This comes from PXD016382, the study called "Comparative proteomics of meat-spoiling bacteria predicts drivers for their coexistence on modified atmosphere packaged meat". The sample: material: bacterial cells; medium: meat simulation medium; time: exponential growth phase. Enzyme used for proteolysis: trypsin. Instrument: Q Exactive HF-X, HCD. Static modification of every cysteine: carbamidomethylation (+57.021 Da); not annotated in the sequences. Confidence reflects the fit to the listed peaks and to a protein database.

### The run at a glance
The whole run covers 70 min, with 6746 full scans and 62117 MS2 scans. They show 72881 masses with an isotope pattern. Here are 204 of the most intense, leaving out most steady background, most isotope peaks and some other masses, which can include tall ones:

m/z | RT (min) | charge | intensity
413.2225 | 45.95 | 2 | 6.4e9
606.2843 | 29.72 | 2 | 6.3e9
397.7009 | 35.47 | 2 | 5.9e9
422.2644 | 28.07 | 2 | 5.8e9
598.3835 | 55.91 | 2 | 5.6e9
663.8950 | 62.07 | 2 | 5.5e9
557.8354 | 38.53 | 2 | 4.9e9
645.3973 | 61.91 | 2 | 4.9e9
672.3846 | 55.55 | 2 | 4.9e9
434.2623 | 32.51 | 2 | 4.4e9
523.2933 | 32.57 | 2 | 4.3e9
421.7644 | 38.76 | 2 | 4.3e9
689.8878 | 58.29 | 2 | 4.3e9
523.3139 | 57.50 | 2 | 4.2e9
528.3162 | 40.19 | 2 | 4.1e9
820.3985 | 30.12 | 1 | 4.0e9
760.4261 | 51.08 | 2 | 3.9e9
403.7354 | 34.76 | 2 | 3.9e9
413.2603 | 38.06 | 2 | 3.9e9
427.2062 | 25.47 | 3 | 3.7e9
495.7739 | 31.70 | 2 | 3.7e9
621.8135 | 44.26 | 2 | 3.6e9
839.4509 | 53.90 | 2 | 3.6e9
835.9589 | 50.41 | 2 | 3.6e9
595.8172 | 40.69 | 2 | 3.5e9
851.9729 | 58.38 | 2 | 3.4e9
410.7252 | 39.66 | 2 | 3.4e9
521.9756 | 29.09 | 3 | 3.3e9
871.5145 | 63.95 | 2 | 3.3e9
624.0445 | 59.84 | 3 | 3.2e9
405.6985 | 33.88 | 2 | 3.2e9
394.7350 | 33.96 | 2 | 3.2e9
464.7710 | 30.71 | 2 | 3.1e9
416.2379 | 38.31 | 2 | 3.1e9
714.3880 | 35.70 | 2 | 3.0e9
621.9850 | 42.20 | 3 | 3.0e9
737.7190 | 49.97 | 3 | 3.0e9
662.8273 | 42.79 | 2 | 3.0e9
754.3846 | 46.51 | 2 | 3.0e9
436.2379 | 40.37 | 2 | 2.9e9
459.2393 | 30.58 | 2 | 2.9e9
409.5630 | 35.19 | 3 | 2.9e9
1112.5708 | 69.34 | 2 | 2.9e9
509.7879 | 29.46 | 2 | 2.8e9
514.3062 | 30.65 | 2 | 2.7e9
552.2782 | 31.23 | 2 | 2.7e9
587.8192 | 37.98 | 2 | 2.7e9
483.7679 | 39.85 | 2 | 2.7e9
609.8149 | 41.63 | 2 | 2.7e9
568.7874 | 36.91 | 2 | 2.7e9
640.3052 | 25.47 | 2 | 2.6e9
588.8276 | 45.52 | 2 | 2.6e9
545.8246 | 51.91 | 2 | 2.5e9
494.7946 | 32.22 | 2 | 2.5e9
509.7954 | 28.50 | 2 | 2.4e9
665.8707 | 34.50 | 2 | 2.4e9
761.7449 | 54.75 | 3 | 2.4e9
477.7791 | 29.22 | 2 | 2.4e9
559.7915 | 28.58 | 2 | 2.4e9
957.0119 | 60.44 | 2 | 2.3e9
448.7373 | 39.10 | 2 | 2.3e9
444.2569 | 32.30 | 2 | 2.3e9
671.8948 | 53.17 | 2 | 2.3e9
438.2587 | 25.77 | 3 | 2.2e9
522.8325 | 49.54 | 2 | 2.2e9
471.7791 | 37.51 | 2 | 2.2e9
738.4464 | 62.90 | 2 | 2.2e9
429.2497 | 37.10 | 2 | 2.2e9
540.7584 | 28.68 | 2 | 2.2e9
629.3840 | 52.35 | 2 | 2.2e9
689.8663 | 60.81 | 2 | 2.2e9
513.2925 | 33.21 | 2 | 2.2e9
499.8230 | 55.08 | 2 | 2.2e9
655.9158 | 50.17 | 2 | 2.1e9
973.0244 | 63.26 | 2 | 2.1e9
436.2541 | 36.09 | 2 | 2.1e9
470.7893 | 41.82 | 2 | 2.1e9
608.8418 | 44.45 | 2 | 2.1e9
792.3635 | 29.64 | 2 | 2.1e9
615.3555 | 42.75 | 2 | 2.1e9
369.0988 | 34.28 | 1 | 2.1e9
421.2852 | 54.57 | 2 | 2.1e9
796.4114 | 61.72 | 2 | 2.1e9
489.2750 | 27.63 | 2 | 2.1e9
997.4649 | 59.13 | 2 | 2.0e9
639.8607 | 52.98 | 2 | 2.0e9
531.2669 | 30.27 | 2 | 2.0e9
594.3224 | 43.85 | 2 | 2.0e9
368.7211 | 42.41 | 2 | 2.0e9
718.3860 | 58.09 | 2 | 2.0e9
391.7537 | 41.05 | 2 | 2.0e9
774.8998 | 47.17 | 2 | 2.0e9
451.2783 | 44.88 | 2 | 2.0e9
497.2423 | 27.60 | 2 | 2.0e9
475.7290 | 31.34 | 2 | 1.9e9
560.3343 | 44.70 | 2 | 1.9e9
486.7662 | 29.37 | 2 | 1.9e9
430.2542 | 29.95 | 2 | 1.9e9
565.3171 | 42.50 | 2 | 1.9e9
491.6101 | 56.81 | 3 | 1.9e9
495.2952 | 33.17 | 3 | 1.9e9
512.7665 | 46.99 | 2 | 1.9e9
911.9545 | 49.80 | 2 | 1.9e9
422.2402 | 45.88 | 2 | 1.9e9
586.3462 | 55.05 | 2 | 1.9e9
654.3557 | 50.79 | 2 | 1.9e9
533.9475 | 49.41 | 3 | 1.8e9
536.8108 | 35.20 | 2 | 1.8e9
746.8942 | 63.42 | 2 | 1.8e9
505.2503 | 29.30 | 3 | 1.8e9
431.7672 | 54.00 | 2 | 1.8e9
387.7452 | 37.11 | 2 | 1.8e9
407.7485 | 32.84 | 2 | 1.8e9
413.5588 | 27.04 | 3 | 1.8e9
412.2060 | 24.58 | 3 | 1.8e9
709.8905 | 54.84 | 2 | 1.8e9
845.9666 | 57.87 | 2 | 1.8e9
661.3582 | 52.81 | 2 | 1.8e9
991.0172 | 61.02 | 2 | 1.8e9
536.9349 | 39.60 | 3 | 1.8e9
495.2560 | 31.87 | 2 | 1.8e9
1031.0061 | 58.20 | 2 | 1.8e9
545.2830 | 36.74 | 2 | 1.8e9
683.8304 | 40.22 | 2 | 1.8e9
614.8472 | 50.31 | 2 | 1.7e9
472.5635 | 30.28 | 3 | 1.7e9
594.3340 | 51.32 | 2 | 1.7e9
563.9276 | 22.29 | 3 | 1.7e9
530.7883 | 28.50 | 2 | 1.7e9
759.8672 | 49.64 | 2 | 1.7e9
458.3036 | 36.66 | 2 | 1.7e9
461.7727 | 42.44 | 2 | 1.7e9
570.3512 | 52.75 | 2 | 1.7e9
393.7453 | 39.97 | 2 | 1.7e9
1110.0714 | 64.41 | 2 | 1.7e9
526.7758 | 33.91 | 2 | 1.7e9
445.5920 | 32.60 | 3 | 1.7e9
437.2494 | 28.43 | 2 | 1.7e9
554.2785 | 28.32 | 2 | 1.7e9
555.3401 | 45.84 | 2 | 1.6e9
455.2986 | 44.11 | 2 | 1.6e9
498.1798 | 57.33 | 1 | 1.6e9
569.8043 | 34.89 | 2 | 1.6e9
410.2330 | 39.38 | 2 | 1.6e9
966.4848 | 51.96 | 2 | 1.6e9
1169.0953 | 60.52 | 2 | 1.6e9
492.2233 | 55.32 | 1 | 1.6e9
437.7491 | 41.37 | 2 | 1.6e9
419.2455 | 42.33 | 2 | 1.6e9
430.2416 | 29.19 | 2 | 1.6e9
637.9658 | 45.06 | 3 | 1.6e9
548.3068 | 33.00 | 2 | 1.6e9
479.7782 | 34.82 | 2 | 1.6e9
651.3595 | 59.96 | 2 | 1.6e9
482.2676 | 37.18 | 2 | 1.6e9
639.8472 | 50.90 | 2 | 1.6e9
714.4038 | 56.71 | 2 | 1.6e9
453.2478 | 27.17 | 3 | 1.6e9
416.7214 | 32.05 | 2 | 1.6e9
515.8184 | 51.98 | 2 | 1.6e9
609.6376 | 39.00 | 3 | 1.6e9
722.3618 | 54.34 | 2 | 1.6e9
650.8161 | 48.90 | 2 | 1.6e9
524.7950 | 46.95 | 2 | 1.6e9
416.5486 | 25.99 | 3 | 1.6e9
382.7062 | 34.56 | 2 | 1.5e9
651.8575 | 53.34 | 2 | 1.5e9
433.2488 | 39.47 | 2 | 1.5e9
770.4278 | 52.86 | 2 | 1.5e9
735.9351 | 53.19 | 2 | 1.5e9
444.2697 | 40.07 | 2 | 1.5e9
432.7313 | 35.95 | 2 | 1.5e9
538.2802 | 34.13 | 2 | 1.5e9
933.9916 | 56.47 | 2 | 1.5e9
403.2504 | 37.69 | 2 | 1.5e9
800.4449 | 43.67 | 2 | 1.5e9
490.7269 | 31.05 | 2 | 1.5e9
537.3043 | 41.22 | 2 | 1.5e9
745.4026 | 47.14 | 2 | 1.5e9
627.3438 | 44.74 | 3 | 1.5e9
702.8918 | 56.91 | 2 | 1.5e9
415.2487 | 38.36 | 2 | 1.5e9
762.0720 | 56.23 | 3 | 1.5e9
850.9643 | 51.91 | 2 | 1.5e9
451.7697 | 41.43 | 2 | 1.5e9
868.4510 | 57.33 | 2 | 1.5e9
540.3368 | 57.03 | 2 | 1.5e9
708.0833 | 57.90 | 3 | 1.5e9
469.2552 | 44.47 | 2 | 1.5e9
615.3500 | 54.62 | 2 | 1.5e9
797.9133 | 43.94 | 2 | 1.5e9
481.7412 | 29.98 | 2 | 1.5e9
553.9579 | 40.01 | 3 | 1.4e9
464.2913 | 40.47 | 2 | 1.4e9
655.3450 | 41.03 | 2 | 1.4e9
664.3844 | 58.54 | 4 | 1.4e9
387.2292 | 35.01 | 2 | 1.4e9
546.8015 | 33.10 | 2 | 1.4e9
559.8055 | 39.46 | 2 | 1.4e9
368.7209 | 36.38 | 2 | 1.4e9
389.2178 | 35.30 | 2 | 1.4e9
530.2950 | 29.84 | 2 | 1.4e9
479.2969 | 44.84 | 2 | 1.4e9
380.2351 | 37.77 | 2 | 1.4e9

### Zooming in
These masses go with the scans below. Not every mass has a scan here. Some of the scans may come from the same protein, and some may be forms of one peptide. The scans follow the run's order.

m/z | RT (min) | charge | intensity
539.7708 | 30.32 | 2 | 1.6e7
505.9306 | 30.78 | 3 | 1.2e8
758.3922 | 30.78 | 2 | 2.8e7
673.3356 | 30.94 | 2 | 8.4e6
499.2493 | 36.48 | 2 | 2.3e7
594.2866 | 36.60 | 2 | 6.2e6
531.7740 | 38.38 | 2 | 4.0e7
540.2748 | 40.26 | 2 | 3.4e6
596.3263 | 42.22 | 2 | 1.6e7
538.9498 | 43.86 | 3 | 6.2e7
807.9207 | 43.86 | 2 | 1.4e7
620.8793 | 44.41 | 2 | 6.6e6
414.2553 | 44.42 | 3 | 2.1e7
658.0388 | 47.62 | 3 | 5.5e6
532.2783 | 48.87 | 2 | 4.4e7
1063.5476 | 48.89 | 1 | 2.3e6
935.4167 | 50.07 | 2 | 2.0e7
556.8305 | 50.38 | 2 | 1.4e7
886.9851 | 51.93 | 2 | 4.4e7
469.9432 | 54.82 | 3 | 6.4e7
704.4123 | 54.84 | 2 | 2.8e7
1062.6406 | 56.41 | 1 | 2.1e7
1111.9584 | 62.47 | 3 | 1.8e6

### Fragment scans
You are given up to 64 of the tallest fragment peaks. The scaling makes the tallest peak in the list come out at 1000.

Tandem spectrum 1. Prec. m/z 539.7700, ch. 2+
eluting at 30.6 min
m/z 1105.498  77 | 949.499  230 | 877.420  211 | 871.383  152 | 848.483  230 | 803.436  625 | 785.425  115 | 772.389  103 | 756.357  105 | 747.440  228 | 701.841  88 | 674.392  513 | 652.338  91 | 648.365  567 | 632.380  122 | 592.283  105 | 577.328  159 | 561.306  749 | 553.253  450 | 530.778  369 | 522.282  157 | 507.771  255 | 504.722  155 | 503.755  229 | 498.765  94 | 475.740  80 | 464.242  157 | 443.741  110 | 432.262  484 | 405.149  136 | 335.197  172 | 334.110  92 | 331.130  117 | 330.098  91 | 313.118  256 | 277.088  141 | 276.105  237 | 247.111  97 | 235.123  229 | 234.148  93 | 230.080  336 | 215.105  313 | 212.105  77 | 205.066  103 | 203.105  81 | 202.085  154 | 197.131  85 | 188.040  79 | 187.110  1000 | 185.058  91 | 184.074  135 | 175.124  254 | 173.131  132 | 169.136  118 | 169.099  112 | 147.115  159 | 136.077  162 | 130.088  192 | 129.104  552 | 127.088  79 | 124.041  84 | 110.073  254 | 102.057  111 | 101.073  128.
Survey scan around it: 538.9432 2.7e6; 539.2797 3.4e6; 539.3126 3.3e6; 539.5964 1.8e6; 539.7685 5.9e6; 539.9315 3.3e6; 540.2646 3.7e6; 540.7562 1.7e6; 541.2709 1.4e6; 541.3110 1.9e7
Proposed peptide: AGM[Oxidation]ELEGTVR (99%)
Source protein: RNA-binding transcriptional accessory protein (CKN69_05935, A0A2R8A344)
Ion assignments: a2 = 101.073, Imm-E = 102.057, y1 = 175.124, b3-64 = 212.105, b3 = 276.105, internal GM[Oxidation]E = 334.110, b4 = 405.149, y4 = 432.262, y8-64^2 = 443.741, y8^2 = 475.740, precursor-64^2 = 507.771, y5 = 561.306, y6 = 674.392, y7-18 = 785.425, y7 = 803.436

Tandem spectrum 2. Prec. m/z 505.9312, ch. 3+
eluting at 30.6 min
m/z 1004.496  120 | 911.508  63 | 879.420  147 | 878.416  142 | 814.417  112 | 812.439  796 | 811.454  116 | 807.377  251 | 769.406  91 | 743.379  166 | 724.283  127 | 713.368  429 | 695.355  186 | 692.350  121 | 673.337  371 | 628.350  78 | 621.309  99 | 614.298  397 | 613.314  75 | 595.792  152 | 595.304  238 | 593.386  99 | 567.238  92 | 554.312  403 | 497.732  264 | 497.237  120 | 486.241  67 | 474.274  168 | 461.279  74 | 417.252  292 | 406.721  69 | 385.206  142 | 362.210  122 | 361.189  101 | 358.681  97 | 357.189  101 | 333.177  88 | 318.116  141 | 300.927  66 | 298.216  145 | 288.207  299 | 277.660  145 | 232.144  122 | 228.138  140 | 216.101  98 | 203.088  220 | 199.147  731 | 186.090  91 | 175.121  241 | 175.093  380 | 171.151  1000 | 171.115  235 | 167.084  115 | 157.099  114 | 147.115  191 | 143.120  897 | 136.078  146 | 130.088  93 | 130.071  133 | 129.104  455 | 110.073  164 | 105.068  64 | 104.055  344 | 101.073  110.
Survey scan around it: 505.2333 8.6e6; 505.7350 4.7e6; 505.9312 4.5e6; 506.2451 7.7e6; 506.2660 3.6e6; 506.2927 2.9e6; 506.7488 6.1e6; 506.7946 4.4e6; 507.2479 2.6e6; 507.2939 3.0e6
Proposed peptide: AVGVGQYQHDVSQK (99%)
Source protein: RNA-binding transcriptional accessory protein (CKN69_05935, A0A2R8A344)
Ion assignments: Imm-Q = 101.073, Imm-H = 110.073, y1-18 = 129.104, y1-17 = 130.088, Imm-Y = 136.078, a2 = 143.120, y1 = 147.115, b2 = 171.115, b3 = 228.138, y6^2 = 357.189, y3 = 362.210, y4 = 461.279, b12^2 = 621.309, y12^2 = 673.337, y6-18 = 695.355, y6 = 713.368, y8 = 1004.496
Probable co-eluting peptide: MADAM[Oxidation]IEGR [z=2] - y1 = 175.121, b2 = 203.088, y2 = 232.144, b3 = 318.116, y3 = 361.189, y4 = 474.274, y6 = 692.350, y7 = 807.377, y8 = 878.416

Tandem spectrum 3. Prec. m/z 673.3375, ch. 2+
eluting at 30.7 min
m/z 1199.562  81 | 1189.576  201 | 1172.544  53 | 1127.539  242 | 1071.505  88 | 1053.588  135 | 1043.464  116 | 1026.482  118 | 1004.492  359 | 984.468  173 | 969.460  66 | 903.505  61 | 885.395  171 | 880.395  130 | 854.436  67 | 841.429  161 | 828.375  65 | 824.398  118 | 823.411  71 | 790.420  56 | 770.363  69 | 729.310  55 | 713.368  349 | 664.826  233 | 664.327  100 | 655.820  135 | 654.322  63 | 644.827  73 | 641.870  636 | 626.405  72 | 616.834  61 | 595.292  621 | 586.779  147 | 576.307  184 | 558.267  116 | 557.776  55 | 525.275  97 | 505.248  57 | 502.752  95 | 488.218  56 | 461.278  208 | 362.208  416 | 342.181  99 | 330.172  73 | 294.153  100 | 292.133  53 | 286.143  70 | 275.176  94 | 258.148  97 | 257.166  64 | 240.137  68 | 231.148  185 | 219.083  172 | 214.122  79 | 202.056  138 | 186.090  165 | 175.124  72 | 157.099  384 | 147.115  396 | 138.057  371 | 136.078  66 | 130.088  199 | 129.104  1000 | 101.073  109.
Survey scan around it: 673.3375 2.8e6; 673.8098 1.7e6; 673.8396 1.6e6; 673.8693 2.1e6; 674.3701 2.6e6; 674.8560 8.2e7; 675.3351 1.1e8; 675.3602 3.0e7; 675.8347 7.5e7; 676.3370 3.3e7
Relative to scan 2, the neutral mass is about 170.11 Da lighter. The peaks in common include that scan's y1, y3, y4, y6 and y8.
Proposed peptide: GVGQYQHDVSQK (99%)
Source protein: RNA-binding transcriptional accessory protein (CKN69_05935, A0A2R8A344)
Ion assignments: Imm-Q = 101.073, a2 = 129.104, y1-17 = 130.088, Imm-Y = 136.078, y1 = 147.115, b2 = 157.099, internal GQ = 186.090, b3 = 214.122, y2-18 = 257.166, y2-17 = 258.148, y2 = 275.176, internal QY = 292.133, b4 = 342.181, y3 = 362.208, y4 = 461.278, b5-17 = 488.218, y8^2 = 502.752, b5 = 505.248, y9-18^2 = 557.776, y9-17^2 = 558.267, y5 = 576.307, y10-17^2 = 586.779, y10^2 = 595.292, y11^2 = 644.827, precursor-18^2 = 664.327, precursor-17^2 = 664.826, y6 = 713.368, b7 = 770.363, y7-18 = 823.411, y7-17 = 824.398, y7 = 841.429, b8 = 885.395, b9 = 984.468, y8 = 1004.492, b10 = 1071.505, y10-17 = 1172.544, y10 = 1189.576, b11 = 1199.562

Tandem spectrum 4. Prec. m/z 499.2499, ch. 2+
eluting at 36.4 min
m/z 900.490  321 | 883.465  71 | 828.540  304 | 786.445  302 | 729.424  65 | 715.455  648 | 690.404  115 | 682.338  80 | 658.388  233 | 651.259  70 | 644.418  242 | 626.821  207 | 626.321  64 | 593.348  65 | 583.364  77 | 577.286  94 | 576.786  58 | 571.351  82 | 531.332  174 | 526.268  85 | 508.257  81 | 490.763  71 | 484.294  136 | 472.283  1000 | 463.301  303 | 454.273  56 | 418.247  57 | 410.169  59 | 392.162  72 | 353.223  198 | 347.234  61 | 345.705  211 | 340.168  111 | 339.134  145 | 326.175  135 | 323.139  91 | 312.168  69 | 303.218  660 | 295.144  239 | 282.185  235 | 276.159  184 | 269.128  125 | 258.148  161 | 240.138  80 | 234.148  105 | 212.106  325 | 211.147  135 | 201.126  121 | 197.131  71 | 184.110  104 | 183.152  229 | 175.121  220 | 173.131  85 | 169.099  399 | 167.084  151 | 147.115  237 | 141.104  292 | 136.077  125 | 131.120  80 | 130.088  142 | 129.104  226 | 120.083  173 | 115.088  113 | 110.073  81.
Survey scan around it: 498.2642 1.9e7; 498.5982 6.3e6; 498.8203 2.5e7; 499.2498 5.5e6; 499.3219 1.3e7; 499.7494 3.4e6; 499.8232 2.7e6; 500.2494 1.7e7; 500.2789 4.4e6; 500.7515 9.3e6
Proposed peptide: [Gln->pyro-Glu]-QDGMVHISK (90%)
Source protein: RNA-binding transcriptional accessory protein (CKN69_05935, A0A2R8A344)
Ion assignments: Imm-H = 110.073, y1-18 = 129.104, y1-17 = 130.088, y1 = 147.115, y2 = 234.148, y3 = 347.234, y4 = 484.294, y5 = 583.364, b6 = 651.259

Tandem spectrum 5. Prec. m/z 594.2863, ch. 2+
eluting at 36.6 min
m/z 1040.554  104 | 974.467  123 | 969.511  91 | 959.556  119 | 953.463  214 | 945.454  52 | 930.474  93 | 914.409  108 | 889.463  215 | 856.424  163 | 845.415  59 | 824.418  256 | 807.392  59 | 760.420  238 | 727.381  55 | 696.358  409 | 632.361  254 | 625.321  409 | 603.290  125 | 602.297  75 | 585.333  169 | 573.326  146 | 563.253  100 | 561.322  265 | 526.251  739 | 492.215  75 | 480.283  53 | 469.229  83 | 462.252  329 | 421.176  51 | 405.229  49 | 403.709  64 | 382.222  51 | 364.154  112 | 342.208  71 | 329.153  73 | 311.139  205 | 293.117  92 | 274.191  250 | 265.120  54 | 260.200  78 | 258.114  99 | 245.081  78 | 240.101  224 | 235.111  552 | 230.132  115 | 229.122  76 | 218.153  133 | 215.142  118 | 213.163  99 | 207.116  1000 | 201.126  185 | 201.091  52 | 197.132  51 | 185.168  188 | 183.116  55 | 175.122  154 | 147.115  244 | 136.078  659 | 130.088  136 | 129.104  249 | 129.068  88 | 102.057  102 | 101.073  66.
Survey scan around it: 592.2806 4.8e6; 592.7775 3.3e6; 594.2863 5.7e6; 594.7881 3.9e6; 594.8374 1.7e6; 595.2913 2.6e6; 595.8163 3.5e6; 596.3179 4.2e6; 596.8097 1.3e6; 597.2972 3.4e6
Proposed peptide: AYEQAVGFM[Oxidation]R (99%)
Source protein: RNA-binding transcriptional accessory protein (CKN69_05935, A0A2R8A344)
Ion assignments: Imm-Q = 101.073, Imm-E = 102.057, Imm-Y = 136.078, y1 = 175.122, a2 = 207.116, b2 = 235.111, internal EQ-18 = 240.101, internal EQ = 258.114, internal YE-28 = 265.120, internal YE = 293.117, b3 = 364.154, y3-64 = 405.229, internal YEQ = 421.176, y4-64 = 462.252, y3 = 469.229, b4 = 492.215, y4 = 526.251, y5-64 = 561.322, b5 = 563.253, y5 = 625.321, y6-64 = 632.361, y6 = 696.358, y7-64 = 760.420, y7-17 = 807.392, y7 = 824.418, y8-64 = 889.463, y8 = 953.463

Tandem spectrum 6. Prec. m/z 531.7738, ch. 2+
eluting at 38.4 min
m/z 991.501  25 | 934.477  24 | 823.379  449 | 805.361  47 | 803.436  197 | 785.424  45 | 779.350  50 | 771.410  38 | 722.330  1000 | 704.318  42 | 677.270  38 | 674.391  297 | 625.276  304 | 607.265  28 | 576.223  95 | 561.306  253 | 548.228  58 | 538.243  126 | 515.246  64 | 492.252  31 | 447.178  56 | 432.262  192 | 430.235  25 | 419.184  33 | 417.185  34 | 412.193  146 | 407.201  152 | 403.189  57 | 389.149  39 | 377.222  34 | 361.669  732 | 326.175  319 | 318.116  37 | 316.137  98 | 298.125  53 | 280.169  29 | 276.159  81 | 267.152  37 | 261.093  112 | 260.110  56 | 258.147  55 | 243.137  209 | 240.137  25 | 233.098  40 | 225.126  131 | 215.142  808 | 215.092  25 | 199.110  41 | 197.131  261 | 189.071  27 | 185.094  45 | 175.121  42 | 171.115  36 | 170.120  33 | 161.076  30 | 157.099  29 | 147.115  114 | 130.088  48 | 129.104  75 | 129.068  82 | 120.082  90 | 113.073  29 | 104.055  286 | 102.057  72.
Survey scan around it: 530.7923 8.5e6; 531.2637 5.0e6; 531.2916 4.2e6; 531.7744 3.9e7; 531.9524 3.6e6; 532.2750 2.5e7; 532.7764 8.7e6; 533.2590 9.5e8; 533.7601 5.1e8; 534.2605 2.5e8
Against scan 1, this peptide measures about 15.99 Da lighter. Recurring here: scan 1's y1, y4, y5, y6 and y7. Shifted by that mass: that scan's b3 to 260.110.
Proposed peptide: AGMELEGTVR (99%)
Source protein: RNA-binding transcriptional accessory protein (CKN69_05935, A0A2R8A344)
Ion assignments: Imm-E = 102.057, Imm-M = 104.055, b2 = 129.068, y1 = 175.121, b3 = 260.110, y4 = 432.262, y5 = 561.306, y6 = 674.391, y7-18 = 785.424, y7 = 803.436, y8 = 934.477, y9 = 991.501

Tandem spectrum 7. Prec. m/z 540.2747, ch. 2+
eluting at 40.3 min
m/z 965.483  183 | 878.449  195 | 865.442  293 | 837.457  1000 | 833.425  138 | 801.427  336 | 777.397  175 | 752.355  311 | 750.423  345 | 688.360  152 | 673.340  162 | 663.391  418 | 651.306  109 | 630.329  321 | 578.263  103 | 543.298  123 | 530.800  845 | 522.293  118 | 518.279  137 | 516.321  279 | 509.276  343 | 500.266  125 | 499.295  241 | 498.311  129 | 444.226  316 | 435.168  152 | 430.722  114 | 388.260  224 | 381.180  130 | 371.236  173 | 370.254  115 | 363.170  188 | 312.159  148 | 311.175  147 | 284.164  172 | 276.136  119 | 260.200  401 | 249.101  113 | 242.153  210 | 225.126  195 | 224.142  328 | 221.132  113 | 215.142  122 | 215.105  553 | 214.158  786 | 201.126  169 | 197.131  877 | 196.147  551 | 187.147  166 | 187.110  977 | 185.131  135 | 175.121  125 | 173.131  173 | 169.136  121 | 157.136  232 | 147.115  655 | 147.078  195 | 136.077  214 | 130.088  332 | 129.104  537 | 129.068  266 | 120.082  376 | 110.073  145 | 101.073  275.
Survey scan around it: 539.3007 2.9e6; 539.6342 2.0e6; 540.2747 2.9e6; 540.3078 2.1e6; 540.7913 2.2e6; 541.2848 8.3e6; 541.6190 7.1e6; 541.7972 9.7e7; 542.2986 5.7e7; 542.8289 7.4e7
Proposed peptide: DVLTM[Oxidation]EDLK (99%)
Source protein: RNA-binding transcriptional accessory protein (CKN69_05935, A0A2R8A344)
Ion assignments: y1-18 = 129.104, y1-17 = 130.088, y1 = 147.115, a2 = 187.110, b2 = 215.105, y2 = 260.200, y5 = 651.306, y6-64 = 688.360, y6 = 752.355, y7 = 865.442
Probable co-eluting peptide: ISTFSVGPDR [z=2] - y1 = 175.121, b2 = 201.126, y4 = 444.226, y5 = 543.298, y6 = 630.329, y7 = 777.397, y8 = 878.449, y9 = 965.483

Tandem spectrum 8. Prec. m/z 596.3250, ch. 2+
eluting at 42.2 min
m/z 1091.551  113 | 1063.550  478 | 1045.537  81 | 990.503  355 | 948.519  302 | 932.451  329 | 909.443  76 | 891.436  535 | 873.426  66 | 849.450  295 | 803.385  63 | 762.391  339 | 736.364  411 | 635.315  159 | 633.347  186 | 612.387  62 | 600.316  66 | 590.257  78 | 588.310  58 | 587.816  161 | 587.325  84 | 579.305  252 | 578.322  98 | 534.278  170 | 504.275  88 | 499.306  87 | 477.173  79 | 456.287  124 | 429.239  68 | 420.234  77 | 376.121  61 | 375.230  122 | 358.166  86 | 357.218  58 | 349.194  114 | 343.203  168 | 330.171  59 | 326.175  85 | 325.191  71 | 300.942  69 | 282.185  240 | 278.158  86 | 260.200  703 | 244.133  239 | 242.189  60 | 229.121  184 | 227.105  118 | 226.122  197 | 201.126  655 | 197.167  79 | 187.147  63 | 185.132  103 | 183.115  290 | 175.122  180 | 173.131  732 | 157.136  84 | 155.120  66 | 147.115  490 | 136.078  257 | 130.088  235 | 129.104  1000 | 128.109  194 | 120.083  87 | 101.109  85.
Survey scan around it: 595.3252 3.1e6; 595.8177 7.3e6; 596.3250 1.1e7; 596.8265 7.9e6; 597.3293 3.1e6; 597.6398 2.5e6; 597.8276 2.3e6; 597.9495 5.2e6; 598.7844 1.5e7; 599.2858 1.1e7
Proposed peptide: KDVLTMEDLK (99%)
Source protein: RNA-binding transcriptional accessory protein (CKN69_05935, A0A2R8A344)
Ion assignments: a1 = 101.109, y1-18 = 129.104, y1-17 = 130.088, y1 = 147.115, b2-18 = 226.122, b2-17 = 227.105, y2-18 = 242.189, b2 = 244.133, y2 = 260.200, b3-18 = 325.191, b3-17 = 326.175, b3 = 343.203, y3-18 = 357.218, internal EDL = 358.166, y3 = 375.230, internal MED = 376.121, b4 = 456.287, internal TMED = 477.173, y4 = 504.275, precursor-18^2 = 587.325, precursor-17^2 = 587.816, y5 = 635.315, y6 = 736.364, y7 = 849.450, b8 = 932.451, y8 = 948.519, b9 = 1045.537, y9 = 1063.550
Probable co-eluting peptide: VTVEEVNAAMK [z=2] - b2 = 201.126, y2 = 278.158, y3 = 349.194, y4 = 420.234, b4 = 429.239, y5 = 534.278, y6 = 633.347, y7 = 762.391, y8 = 891.436, y9 = 990.503, y10 = 1091.551

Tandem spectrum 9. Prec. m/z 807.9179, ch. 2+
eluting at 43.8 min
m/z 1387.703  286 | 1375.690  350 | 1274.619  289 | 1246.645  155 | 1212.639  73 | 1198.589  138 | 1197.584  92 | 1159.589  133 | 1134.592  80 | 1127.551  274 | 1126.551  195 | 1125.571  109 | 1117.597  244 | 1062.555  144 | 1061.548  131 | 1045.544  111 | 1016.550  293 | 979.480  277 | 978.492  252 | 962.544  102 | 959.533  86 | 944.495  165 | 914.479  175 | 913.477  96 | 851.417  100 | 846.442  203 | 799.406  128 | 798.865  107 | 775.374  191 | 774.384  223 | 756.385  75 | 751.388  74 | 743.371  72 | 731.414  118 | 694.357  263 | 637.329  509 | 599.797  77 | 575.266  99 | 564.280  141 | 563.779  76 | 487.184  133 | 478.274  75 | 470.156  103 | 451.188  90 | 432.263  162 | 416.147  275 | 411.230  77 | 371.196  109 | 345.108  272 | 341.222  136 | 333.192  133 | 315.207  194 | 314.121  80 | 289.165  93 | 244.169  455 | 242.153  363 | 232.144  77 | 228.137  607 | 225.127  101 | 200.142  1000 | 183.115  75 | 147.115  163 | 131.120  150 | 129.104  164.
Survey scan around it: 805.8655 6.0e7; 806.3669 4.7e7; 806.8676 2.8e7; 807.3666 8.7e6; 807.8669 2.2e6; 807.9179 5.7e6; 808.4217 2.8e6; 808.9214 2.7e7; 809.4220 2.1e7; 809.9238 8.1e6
Proposed peptide: NILDNTGIHPETYK (99%)
Source protein: RNA-binding transcriptional accessory protein (CKN69_05935, A0A2R8A344)
Ion assignments: y1-18 = 129.104, y1 = 147.115, a2 = 200.142, b2 = 228.137, b3 = 341.222, y3 = 411.230, y5 = 637.329, y12^2 = 694.357, y6-18 = 756.385, y6 = 774.384, precursor-17^2 = 799.406, y8 = 944.495, y9 = 1045.544, y10 = 1159.589, y11 = 1274.619, y12 = 1387.703

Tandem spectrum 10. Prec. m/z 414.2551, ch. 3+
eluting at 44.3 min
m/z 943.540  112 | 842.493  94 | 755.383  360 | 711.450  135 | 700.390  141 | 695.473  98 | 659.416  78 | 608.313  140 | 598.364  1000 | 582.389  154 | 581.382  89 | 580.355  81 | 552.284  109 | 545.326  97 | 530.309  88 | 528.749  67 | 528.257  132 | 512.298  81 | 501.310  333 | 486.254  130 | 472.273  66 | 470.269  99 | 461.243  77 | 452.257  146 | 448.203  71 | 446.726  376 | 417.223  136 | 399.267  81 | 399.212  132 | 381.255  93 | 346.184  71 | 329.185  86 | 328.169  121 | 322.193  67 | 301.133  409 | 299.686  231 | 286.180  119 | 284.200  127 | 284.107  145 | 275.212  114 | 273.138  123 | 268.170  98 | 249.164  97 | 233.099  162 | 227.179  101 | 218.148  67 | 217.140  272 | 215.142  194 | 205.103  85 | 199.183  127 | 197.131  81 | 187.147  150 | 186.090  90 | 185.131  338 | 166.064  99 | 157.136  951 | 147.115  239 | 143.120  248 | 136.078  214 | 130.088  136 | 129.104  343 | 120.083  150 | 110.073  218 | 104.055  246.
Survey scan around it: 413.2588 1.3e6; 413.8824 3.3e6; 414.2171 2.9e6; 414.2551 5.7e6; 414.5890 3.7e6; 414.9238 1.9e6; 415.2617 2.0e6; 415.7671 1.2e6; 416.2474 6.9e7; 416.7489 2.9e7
Proposed peptide: IALTMLPPEKK (99%)
Source protein: RNA-binding transcriptional accessory protein (CKN69_05935, A0A2R8A344)
Ion assignments: Imm-M = 104.055, y1-18 = 129.104, y1-17 = 130.088, y1 = 147.115, a2 = 157.136, b2 = 185.131, internal ALT-18 = 268.170, y2 = 275.212, internal ALT = 286.180, y5^2 = 299.686, internal LTM = 346.184, b4-18 = 381.255, b4 = 399.267, internal ALTM = 417.223, internal PPEK = 452.257, y8^2 = 472.273, y4 = 501.310, b5-18 = 512.298, b5 = 530.309, y5-18 = 580.355, y5 = 598.364, y6 = 711.450, y7 = 842.493, y8 = 943.540

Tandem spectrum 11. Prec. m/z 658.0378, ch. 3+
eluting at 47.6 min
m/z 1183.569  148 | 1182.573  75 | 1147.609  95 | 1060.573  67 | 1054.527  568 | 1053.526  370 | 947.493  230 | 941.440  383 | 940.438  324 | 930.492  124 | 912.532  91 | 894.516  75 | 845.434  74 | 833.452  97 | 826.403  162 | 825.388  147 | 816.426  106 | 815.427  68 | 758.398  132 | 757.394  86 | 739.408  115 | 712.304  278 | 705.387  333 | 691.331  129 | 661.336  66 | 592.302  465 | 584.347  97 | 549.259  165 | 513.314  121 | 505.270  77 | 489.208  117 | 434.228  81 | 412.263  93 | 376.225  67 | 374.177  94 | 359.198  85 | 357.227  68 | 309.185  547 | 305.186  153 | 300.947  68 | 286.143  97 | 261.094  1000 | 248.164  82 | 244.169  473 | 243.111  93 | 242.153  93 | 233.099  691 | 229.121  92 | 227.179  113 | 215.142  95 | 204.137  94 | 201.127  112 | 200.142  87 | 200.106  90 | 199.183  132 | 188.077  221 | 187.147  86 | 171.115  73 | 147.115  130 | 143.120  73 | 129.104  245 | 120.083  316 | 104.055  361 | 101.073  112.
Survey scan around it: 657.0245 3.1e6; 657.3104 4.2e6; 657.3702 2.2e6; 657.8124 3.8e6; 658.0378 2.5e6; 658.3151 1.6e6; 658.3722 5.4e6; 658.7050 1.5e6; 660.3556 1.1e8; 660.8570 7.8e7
Proposed peptide: AKEALAQLSLNQLSEQTK (99%)
Source protein: RNA-binding transcriptional accessory protein (CKN69_05935, A0A2R8A344)
Ion assignments: Imm-Q = 101.073, y1-18 = 129.104, y1 = 147.115, b2 = 200.142, y2 = 248.164, y3-17 = 359.198, y3 = 376.225, y4 = 505.270, b5 = 513.314, b6 = 584.347, y5 = 592.302, y6 = 705.387, y7-18 = 815.427, y7-17 = 816.426, y7 = 833.452, b9-18 = 894.516, b9 = 912.532, y8 = 947.493, y9 = 1060.573, y10 = 1147.609
Probable co-eluting peptide: MELDLYDETGK [z=2] - y2 = 204.137, b2 = 261.094, y3 = 305.186, b3 = 374.177, y4 = 434.228, b4 = 489.208, y5 = 549.259, y8 = 940.438, y9 = 1053.526, y10 = 1182.573

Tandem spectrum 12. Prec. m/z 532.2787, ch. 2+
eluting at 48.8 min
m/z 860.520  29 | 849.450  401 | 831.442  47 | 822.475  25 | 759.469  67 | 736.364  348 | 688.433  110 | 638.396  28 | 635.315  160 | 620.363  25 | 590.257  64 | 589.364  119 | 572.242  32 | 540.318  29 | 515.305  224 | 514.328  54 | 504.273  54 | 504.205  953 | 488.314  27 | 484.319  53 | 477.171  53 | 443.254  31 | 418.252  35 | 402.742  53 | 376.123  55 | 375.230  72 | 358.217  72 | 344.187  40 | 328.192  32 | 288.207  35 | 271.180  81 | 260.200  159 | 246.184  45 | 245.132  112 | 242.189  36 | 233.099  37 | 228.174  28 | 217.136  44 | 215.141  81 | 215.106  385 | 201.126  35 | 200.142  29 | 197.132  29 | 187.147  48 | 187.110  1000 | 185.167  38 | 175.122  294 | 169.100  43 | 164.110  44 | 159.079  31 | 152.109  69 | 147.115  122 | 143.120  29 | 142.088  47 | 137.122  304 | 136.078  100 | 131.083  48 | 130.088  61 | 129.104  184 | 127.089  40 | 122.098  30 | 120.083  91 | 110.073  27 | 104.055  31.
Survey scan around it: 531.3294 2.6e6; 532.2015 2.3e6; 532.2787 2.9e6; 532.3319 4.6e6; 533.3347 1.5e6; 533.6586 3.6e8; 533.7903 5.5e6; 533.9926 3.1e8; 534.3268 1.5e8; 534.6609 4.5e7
Relative to scan 7, this peptide measures about 15.99 Da lighter. Recurring here: scan 7's b2, y1 and y2. Shifted by that mass: scan 7's y5 to 635.315, y6 to 736.364, y7 to 849.450.
Proposed peptide: DVLTMEDLK (99%)
Source protein: RNA-binding transcriptional accessory protein (CKN69_05935, A0A2R8A344)
Ion assignments: Imm-M = 104.055, y1-18 = 129.104, y1-17 = 130.088, y1 = 147.115, a2 = 187.110, internal LT-28 = 187.147, internal LT-18 = 197.132, b2 = 215.106, internal LT = 215.141, internal TM = 233.099, y2-18 = 242.189, y2 = 260.200, b3 = 328.192, y3 = 375.230, internal MED = 376.123, internal TMED = 477.171, y4 = 504.273, y5 = 635.315, y6 = 736.364, y7-18 = 831.442, y7 = 849.450

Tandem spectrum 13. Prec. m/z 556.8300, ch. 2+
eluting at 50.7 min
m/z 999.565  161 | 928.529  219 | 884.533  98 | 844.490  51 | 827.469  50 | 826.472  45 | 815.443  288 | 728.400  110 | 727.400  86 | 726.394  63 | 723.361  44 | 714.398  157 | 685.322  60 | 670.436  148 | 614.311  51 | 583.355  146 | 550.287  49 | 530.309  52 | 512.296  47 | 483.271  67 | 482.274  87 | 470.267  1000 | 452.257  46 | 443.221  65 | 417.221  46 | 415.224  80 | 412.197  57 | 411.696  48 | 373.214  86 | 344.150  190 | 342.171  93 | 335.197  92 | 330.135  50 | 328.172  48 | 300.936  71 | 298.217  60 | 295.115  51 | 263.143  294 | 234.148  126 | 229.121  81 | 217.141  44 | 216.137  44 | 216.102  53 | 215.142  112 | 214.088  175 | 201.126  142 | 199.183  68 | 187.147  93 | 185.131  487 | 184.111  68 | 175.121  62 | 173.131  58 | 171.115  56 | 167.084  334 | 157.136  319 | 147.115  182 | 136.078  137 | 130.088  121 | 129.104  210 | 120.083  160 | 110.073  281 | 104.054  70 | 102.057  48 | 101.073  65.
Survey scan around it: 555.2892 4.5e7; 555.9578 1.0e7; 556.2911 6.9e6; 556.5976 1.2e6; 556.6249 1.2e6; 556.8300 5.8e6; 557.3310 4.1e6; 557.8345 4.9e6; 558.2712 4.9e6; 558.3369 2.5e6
Compared with scan 10, the neutral mass is about 128.10 Da lighter. Shared peaks include that scan's b2, b5 and y1. Moved by the same mass: scan 10's y4 to 373.214 (y3 here), y5 to 470.267 (y4 here), y6 to 583.355 (y5 here), y7 to 714.398 (y6 here), y8 to 815.443 (y7 here).
Proposed peptide: IALTMLPPEK (99%)
Source protein: RNA-binding transcriptional accessory protein (CKN69_05935, A0A2R8A344)
Ion assignments: Imm-E = 102.057, Imm-M = 104.054, y1-18 = 129.104, y1-17 = 130.088, y1 = 147.115, a2 = 157.136, b2 = 185.131, internal LT-28 = 187.147, internal LT = 215.142, b3 = 298.217, y3 = 373.214, internal ALTM = 417.221, y4-18 = 452.257, y4 = 470.267, b5-18 = 512.296, b5 = 530.309, y5 = 583.355, y6 = 714.398, y7 = 815.443, y8 = 928.529, y9 = 999.565

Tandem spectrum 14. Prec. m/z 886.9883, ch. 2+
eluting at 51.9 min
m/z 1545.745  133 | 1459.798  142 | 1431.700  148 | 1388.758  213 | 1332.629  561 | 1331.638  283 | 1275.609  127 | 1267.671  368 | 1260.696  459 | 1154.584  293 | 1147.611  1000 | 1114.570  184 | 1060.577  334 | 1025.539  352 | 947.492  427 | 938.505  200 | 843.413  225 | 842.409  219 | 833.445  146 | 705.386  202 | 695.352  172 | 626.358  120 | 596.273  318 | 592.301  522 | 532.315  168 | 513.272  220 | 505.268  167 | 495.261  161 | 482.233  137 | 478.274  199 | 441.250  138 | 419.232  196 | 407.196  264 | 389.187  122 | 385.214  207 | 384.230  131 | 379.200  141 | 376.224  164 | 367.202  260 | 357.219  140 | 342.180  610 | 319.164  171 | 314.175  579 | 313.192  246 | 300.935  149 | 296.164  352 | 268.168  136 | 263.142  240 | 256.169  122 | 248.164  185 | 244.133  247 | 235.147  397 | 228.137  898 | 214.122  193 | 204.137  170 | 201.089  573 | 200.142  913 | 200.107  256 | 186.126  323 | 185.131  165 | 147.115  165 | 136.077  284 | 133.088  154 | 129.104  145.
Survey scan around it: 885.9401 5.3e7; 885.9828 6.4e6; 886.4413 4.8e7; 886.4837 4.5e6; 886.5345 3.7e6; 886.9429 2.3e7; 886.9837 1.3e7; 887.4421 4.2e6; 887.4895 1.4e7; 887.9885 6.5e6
Compared with scan 11, this peptide measures about 199.13 Da lighter. Recurring here: scan 11's y3, y4, y5, y6, y7, y8, y9 and y10. Moved by the same mass: scan 11's b6 to 385.214 (b4 here).
Proposed peptide: EALAQLSLNQLSEQTK (99%)
Source protein: RNA-binding transcriptional accessory protein (CKN69_05935, A0A2R8A344)
Ion assignments: y1-18 = 129.104, y1 = 147.115, b2 = 201.089, y2 = 248.164, internal ALA = 256.169, b3-18 = 296.164, internal LAQ = 313.192, b3 = 314.175, a4 = 357.219, b4-18 = 367.202, y3 = 376.224, internal ALAQ = 384.230, b4 = 385.214, b5-18 = 495.261, y4 = 505.268, b5 = 513.272, y5 = 592.301, b6 = 626.358, y6 = 705.386, y7 = 833.445, y8 = 947.492, y9 = 1060.577, y10 = 1147.611, y11 = 1260.696, y12 = 1388.758, y13 = 1459.798
Probable co-eluting peptide: VYSGVLESGSYVLNASK [z=2] - b2 = 263.142, b4 = 407.196, y4 = 419.232, y5 = 532.315, y9 = 938.505, y10 = 1025.539, y11 = 1154.584, y12 = 1267.671

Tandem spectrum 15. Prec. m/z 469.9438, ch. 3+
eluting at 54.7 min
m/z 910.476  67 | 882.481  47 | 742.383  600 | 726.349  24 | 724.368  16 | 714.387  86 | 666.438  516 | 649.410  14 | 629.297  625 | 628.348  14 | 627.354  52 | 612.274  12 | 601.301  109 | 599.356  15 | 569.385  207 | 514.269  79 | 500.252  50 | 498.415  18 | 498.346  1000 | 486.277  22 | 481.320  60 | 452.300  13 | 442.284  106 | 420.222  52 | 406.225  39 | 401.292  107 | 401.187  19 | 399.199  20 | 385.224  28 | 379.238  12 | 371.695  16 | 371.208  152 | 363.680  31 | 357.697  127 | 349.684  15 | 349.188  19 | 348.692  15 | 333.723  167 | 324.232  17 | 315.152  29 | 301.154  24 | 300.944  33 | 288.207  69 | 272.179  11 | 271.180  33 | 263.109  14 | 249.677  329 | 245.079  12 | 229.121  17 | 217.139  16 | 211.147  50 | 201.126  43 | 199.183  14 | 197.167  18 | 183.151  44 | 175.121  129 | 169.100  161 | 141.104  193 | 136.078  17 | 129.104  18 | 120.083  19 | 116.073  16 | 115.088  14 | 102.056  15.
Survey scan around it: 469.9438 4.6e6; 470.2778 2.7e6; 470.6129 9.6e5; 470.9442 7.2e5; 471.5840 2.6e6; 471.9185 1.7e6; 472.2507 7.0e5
Proposed peptide: DLRDELPAPLLR (99%)
Source protein: RNA-binding transcriptional accessory protein (CKN69_05935, A0A2R8A344)
Ion assignments: Imm-E = 102.056, internal PA-28 = 141.104, internal PA = 169.100, y1 = 175.121, internal LP-28 = 183.151, a2 = 201.126, internal LP = 211.147, b2 = 229.121, internal DE = 245.079, y4^2 = 249.677, y2-17 = 271.180, y2 = 288.207, b5^2 = 315.152, internal PLL = 324.232, y6^2 = 333.723, b6^2 = 371.695, internal LPAP = 379.238, b3 = 385.224, y3 = 401.292, b7^2 = 420.222, y4-17 = 481.320, y4 = 498.346, b4 = 500.252, internal LRDE = 514.269, y5 = 569.385, a5 = 601.301, b5-17 = 612.274, b5 = 629.297, y6-17 = 649.410, y6 = 666.438, a6 = 714.387, b6-18 = 724.368, b6 = 742.383, a8 = 882.481, b8 = 910.476

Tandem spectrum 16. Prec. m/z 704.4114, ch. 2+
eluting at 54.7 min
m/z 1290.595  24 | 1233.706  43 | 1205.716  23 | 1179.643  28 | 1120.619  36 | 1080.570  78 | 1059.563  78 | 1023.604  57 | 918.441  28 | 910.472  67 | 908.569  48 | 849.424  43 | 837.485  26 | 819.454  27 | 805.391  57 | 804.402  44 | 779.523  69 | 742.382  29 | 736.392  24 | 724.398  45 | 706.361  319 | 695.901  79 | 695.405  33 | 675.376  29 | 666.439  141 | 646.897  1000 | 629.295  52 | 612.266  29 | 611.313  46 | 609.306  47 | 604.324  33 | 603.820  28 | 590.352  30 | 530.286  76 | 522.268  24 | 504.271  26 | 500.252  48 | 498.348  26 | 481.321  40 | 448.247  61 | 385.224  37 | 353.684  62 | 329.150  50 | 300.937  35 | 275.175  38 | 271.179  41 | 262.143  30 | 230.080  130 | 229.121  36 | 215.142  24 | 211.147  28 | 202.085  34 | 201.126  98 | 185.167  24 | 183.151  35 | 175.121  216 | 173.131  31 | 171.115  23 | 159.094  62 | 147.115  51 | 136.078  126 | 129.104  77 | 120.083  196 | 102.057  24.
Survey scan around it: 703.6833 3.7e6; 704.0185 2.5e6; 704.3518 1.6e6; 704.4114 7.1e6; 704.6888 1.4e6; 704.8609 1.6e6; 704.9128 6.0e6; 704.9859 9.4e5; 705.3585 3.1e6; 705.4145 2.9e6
The same neutral mass as scan 15, at another charge and at about the same time. Shared peaks include that scan's b3, b4, b5, b6, b8, y1, y4 and y6.
Proposed peptide: DLRDELPAPLLR (99%)
Source protein: RNA-binding transcriptional accessory protein (CKN69_05935, A0A2R8A344)
Ion assignments: Imm-E = 102.057, y1 = 175.121, internal LP-28 = 183.151, a2 = 201.126, internal LP = 211.147, b2 = 229.121, y2-17 = 271.179, b3 = 385.224, y4-17 = 481.321, y4 = 498.348, b4 = 500.252, b9^2 = 504.271, y10^2 = 590.352, b5-17 = 612.266, b5 = 629.295, y11^2 = 646.897, y6 = 666.439, precursor-18^2 = 695.405, precursor-17^2 = 695.901, b6 = 742.382, y7 = 779.523, y8 = 908.569, b8 = 910.472, y9 = 1023.604, b10 = 1120.619, b11 = 1233.706

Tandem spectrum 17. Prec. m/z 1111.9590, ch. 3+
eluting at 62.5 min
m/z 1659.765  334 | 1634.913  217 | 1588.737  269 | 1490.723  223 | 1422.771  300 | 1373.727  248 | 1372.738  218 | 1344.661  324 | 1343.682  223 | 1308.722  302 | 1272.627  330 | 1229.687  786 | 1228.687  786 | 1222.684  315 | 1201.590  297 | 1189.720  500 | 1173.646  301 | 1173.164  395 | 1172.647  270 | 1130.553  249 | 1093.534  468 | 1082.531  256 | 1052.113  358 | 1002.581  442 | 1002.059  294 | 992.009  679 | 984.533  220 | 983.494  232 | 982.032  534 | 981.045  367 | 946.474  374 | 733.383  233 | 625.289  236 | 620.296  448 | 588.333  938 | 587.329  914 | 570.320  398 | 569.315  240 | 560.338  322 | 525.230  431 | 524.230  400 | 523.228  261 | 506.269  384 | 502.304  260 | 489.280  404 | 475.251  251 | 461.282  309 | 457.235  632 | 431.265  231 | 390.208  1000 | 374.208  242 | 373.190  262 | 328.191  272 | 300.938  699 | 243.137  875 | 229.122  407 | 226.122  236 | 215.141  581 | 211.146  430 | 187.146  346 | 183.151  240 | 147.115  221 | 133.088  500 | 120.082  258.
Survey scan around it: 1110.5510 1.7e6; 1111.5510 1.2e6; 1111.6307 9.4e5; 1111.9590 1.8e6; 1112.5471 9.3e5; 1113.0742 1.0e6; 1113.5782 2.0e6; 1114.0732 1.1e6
Proposed peptide: LEFVVETAVNQVGVNVN[Deamidated]TASAPLLQHVAGLNK selected as M+1 (35%); or LEFVVETAVN[Deamidated]QVGVNVNTASAPLLQHVAGLNK selected as M+1 (30%); or LEFVVETAVNQVGVNVNTASAPLLQHVAGLNK selected as M+2 (15%); or LEFVVETAVNQ[Deamidated]VGVNVNTASAPLLQHVAGLNK selected as M+1 (5%)
The 1 Da shift has two readings: isotope or deamidation.
Source protein: RNA-binding transcriptional accessory protein (CKN69_05935, A0A2R8A344)
Ion assignments (best match): Imm-F = 120.082, y1 = 147.115, a2 = 215.141, b2 = 243.137, internal VVE = 328.191, b3 = 390.208, y4 = 431.265, a4 = 461.282, b4 = 489.280, y5 = 502.304, y11 = 1189.720, y24^2 = 1222.684, y26^2 = 1308.722, y28^2 = 1422.771, y16 = 1634.913

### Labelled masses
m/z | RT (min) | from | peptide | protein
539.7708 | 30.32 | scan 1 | AGM[Oxidation]ELEGTVR | RNA-binding transcriptional accessory protein (A0A2R8A344)
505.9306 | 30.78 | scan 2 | AVGVGQYQHDVSQK | RNA-binding transcriptional accessory protein (A0A2R8A344)
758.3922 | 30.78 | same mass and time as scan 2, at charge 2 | AVGVGQYQHDVSQK | RNA-binding transcriptional accessory protein (A0A2R8A344)
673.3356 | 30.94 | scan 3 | GVGQYQHDVSQK | RNA-binding transcriptional accessory protein (A0A2R8A344)
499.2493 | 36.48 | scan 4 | [Gln->pyro-Glu]-QDGMVHISK | RNA-binding transcriptional accessory protein (A0A2R8A344)
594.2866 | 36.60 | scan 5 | AYEQAVGFM[Oxidation]R | RNA-binding transcriptional accessory protein (A0A2R8A344)
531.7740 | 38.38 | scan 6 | AGMELEGTVR | RNA-binding transcriptional accessory protein (A0A2R8A344)
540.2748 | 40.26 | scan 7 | DVLTM[Oxidation]EDLK | RNA-binding transcriptional accessory protein (A0A2R8A344)
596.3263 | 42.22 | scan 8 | KDVLTMEDLK | RNA-binding transcriptional accessory protein (A0A2R8A344)
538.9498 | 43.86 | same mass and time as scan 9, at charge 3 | NILDNTGIHPETYK | RNA-binding transcriptional accessory protein (A0A2R8A344)
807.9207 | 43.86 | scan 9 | NILDNTGIHPETYK | RNA-binding transcriptional accessory protein (A0A2R8A344)
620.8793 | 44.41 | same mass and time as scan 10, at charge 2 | IALTMLPPEKK | RNA-binding transcriptional accessory protein (A0A2R8A344)
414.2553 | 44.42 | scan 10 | IALTMLPPEKK | RNA-binding transcriptional accessory protein (A0A2R8A344)
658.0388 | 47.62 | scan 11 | AKEALAQLSLNQLSEQTK | RNA-binding transcriptional accessory protein (A0A2R8A344)
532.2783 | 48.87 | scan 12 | DVLTMEDLK | RNA-binding transcriptional accessory protein (A0A2R8A344)
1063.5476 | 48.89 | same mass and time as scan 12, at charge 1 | DVLTMEDLK | RNA-binding transcriptional accessory protein (A0A2R8A344)
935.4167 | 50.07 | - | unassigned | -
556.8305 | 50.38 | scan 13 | IALTMLPPEK | RNA-binding transcriptional accessory protein (A0A2R8A344)
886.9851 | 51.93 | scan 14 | EALAQLSLNQLSEQTK | RNA-binding transcriptional accessory protein (A0A2R8A344)
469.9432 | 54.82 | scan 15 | DLRDELPAPLLR | RNA-binding transcriptional accessory protein (A0A2R8A344)
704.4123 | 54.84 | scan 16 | DLRDELPAPLLR | RNA-binding transcriptional accessory protein (A0A2R8A344)
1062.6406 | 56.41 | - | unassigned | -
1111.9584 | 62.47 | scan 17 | LEFVVETAVNQVGVNVN[Deamidated]TASAPLLQHVAGLNK selected as M+1 (uncertain) | RNA-binding transcriptional accessory protein (A0A2R8A344)

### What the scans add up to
- Scans 1, 2, 3, 4, 5, 6, 7, 8, 9, 10, 11, 12, 13, 14, 15, 16 and 17: 14 peptides of RNA-binding transcriptional accessory protein (CKN69_05935, A0A2R8A344). These scans cover residues 463-476, 482-513, 545-554, 560-573, 594-611, 630-661, 676-684 and 717-727 of its 727 residues.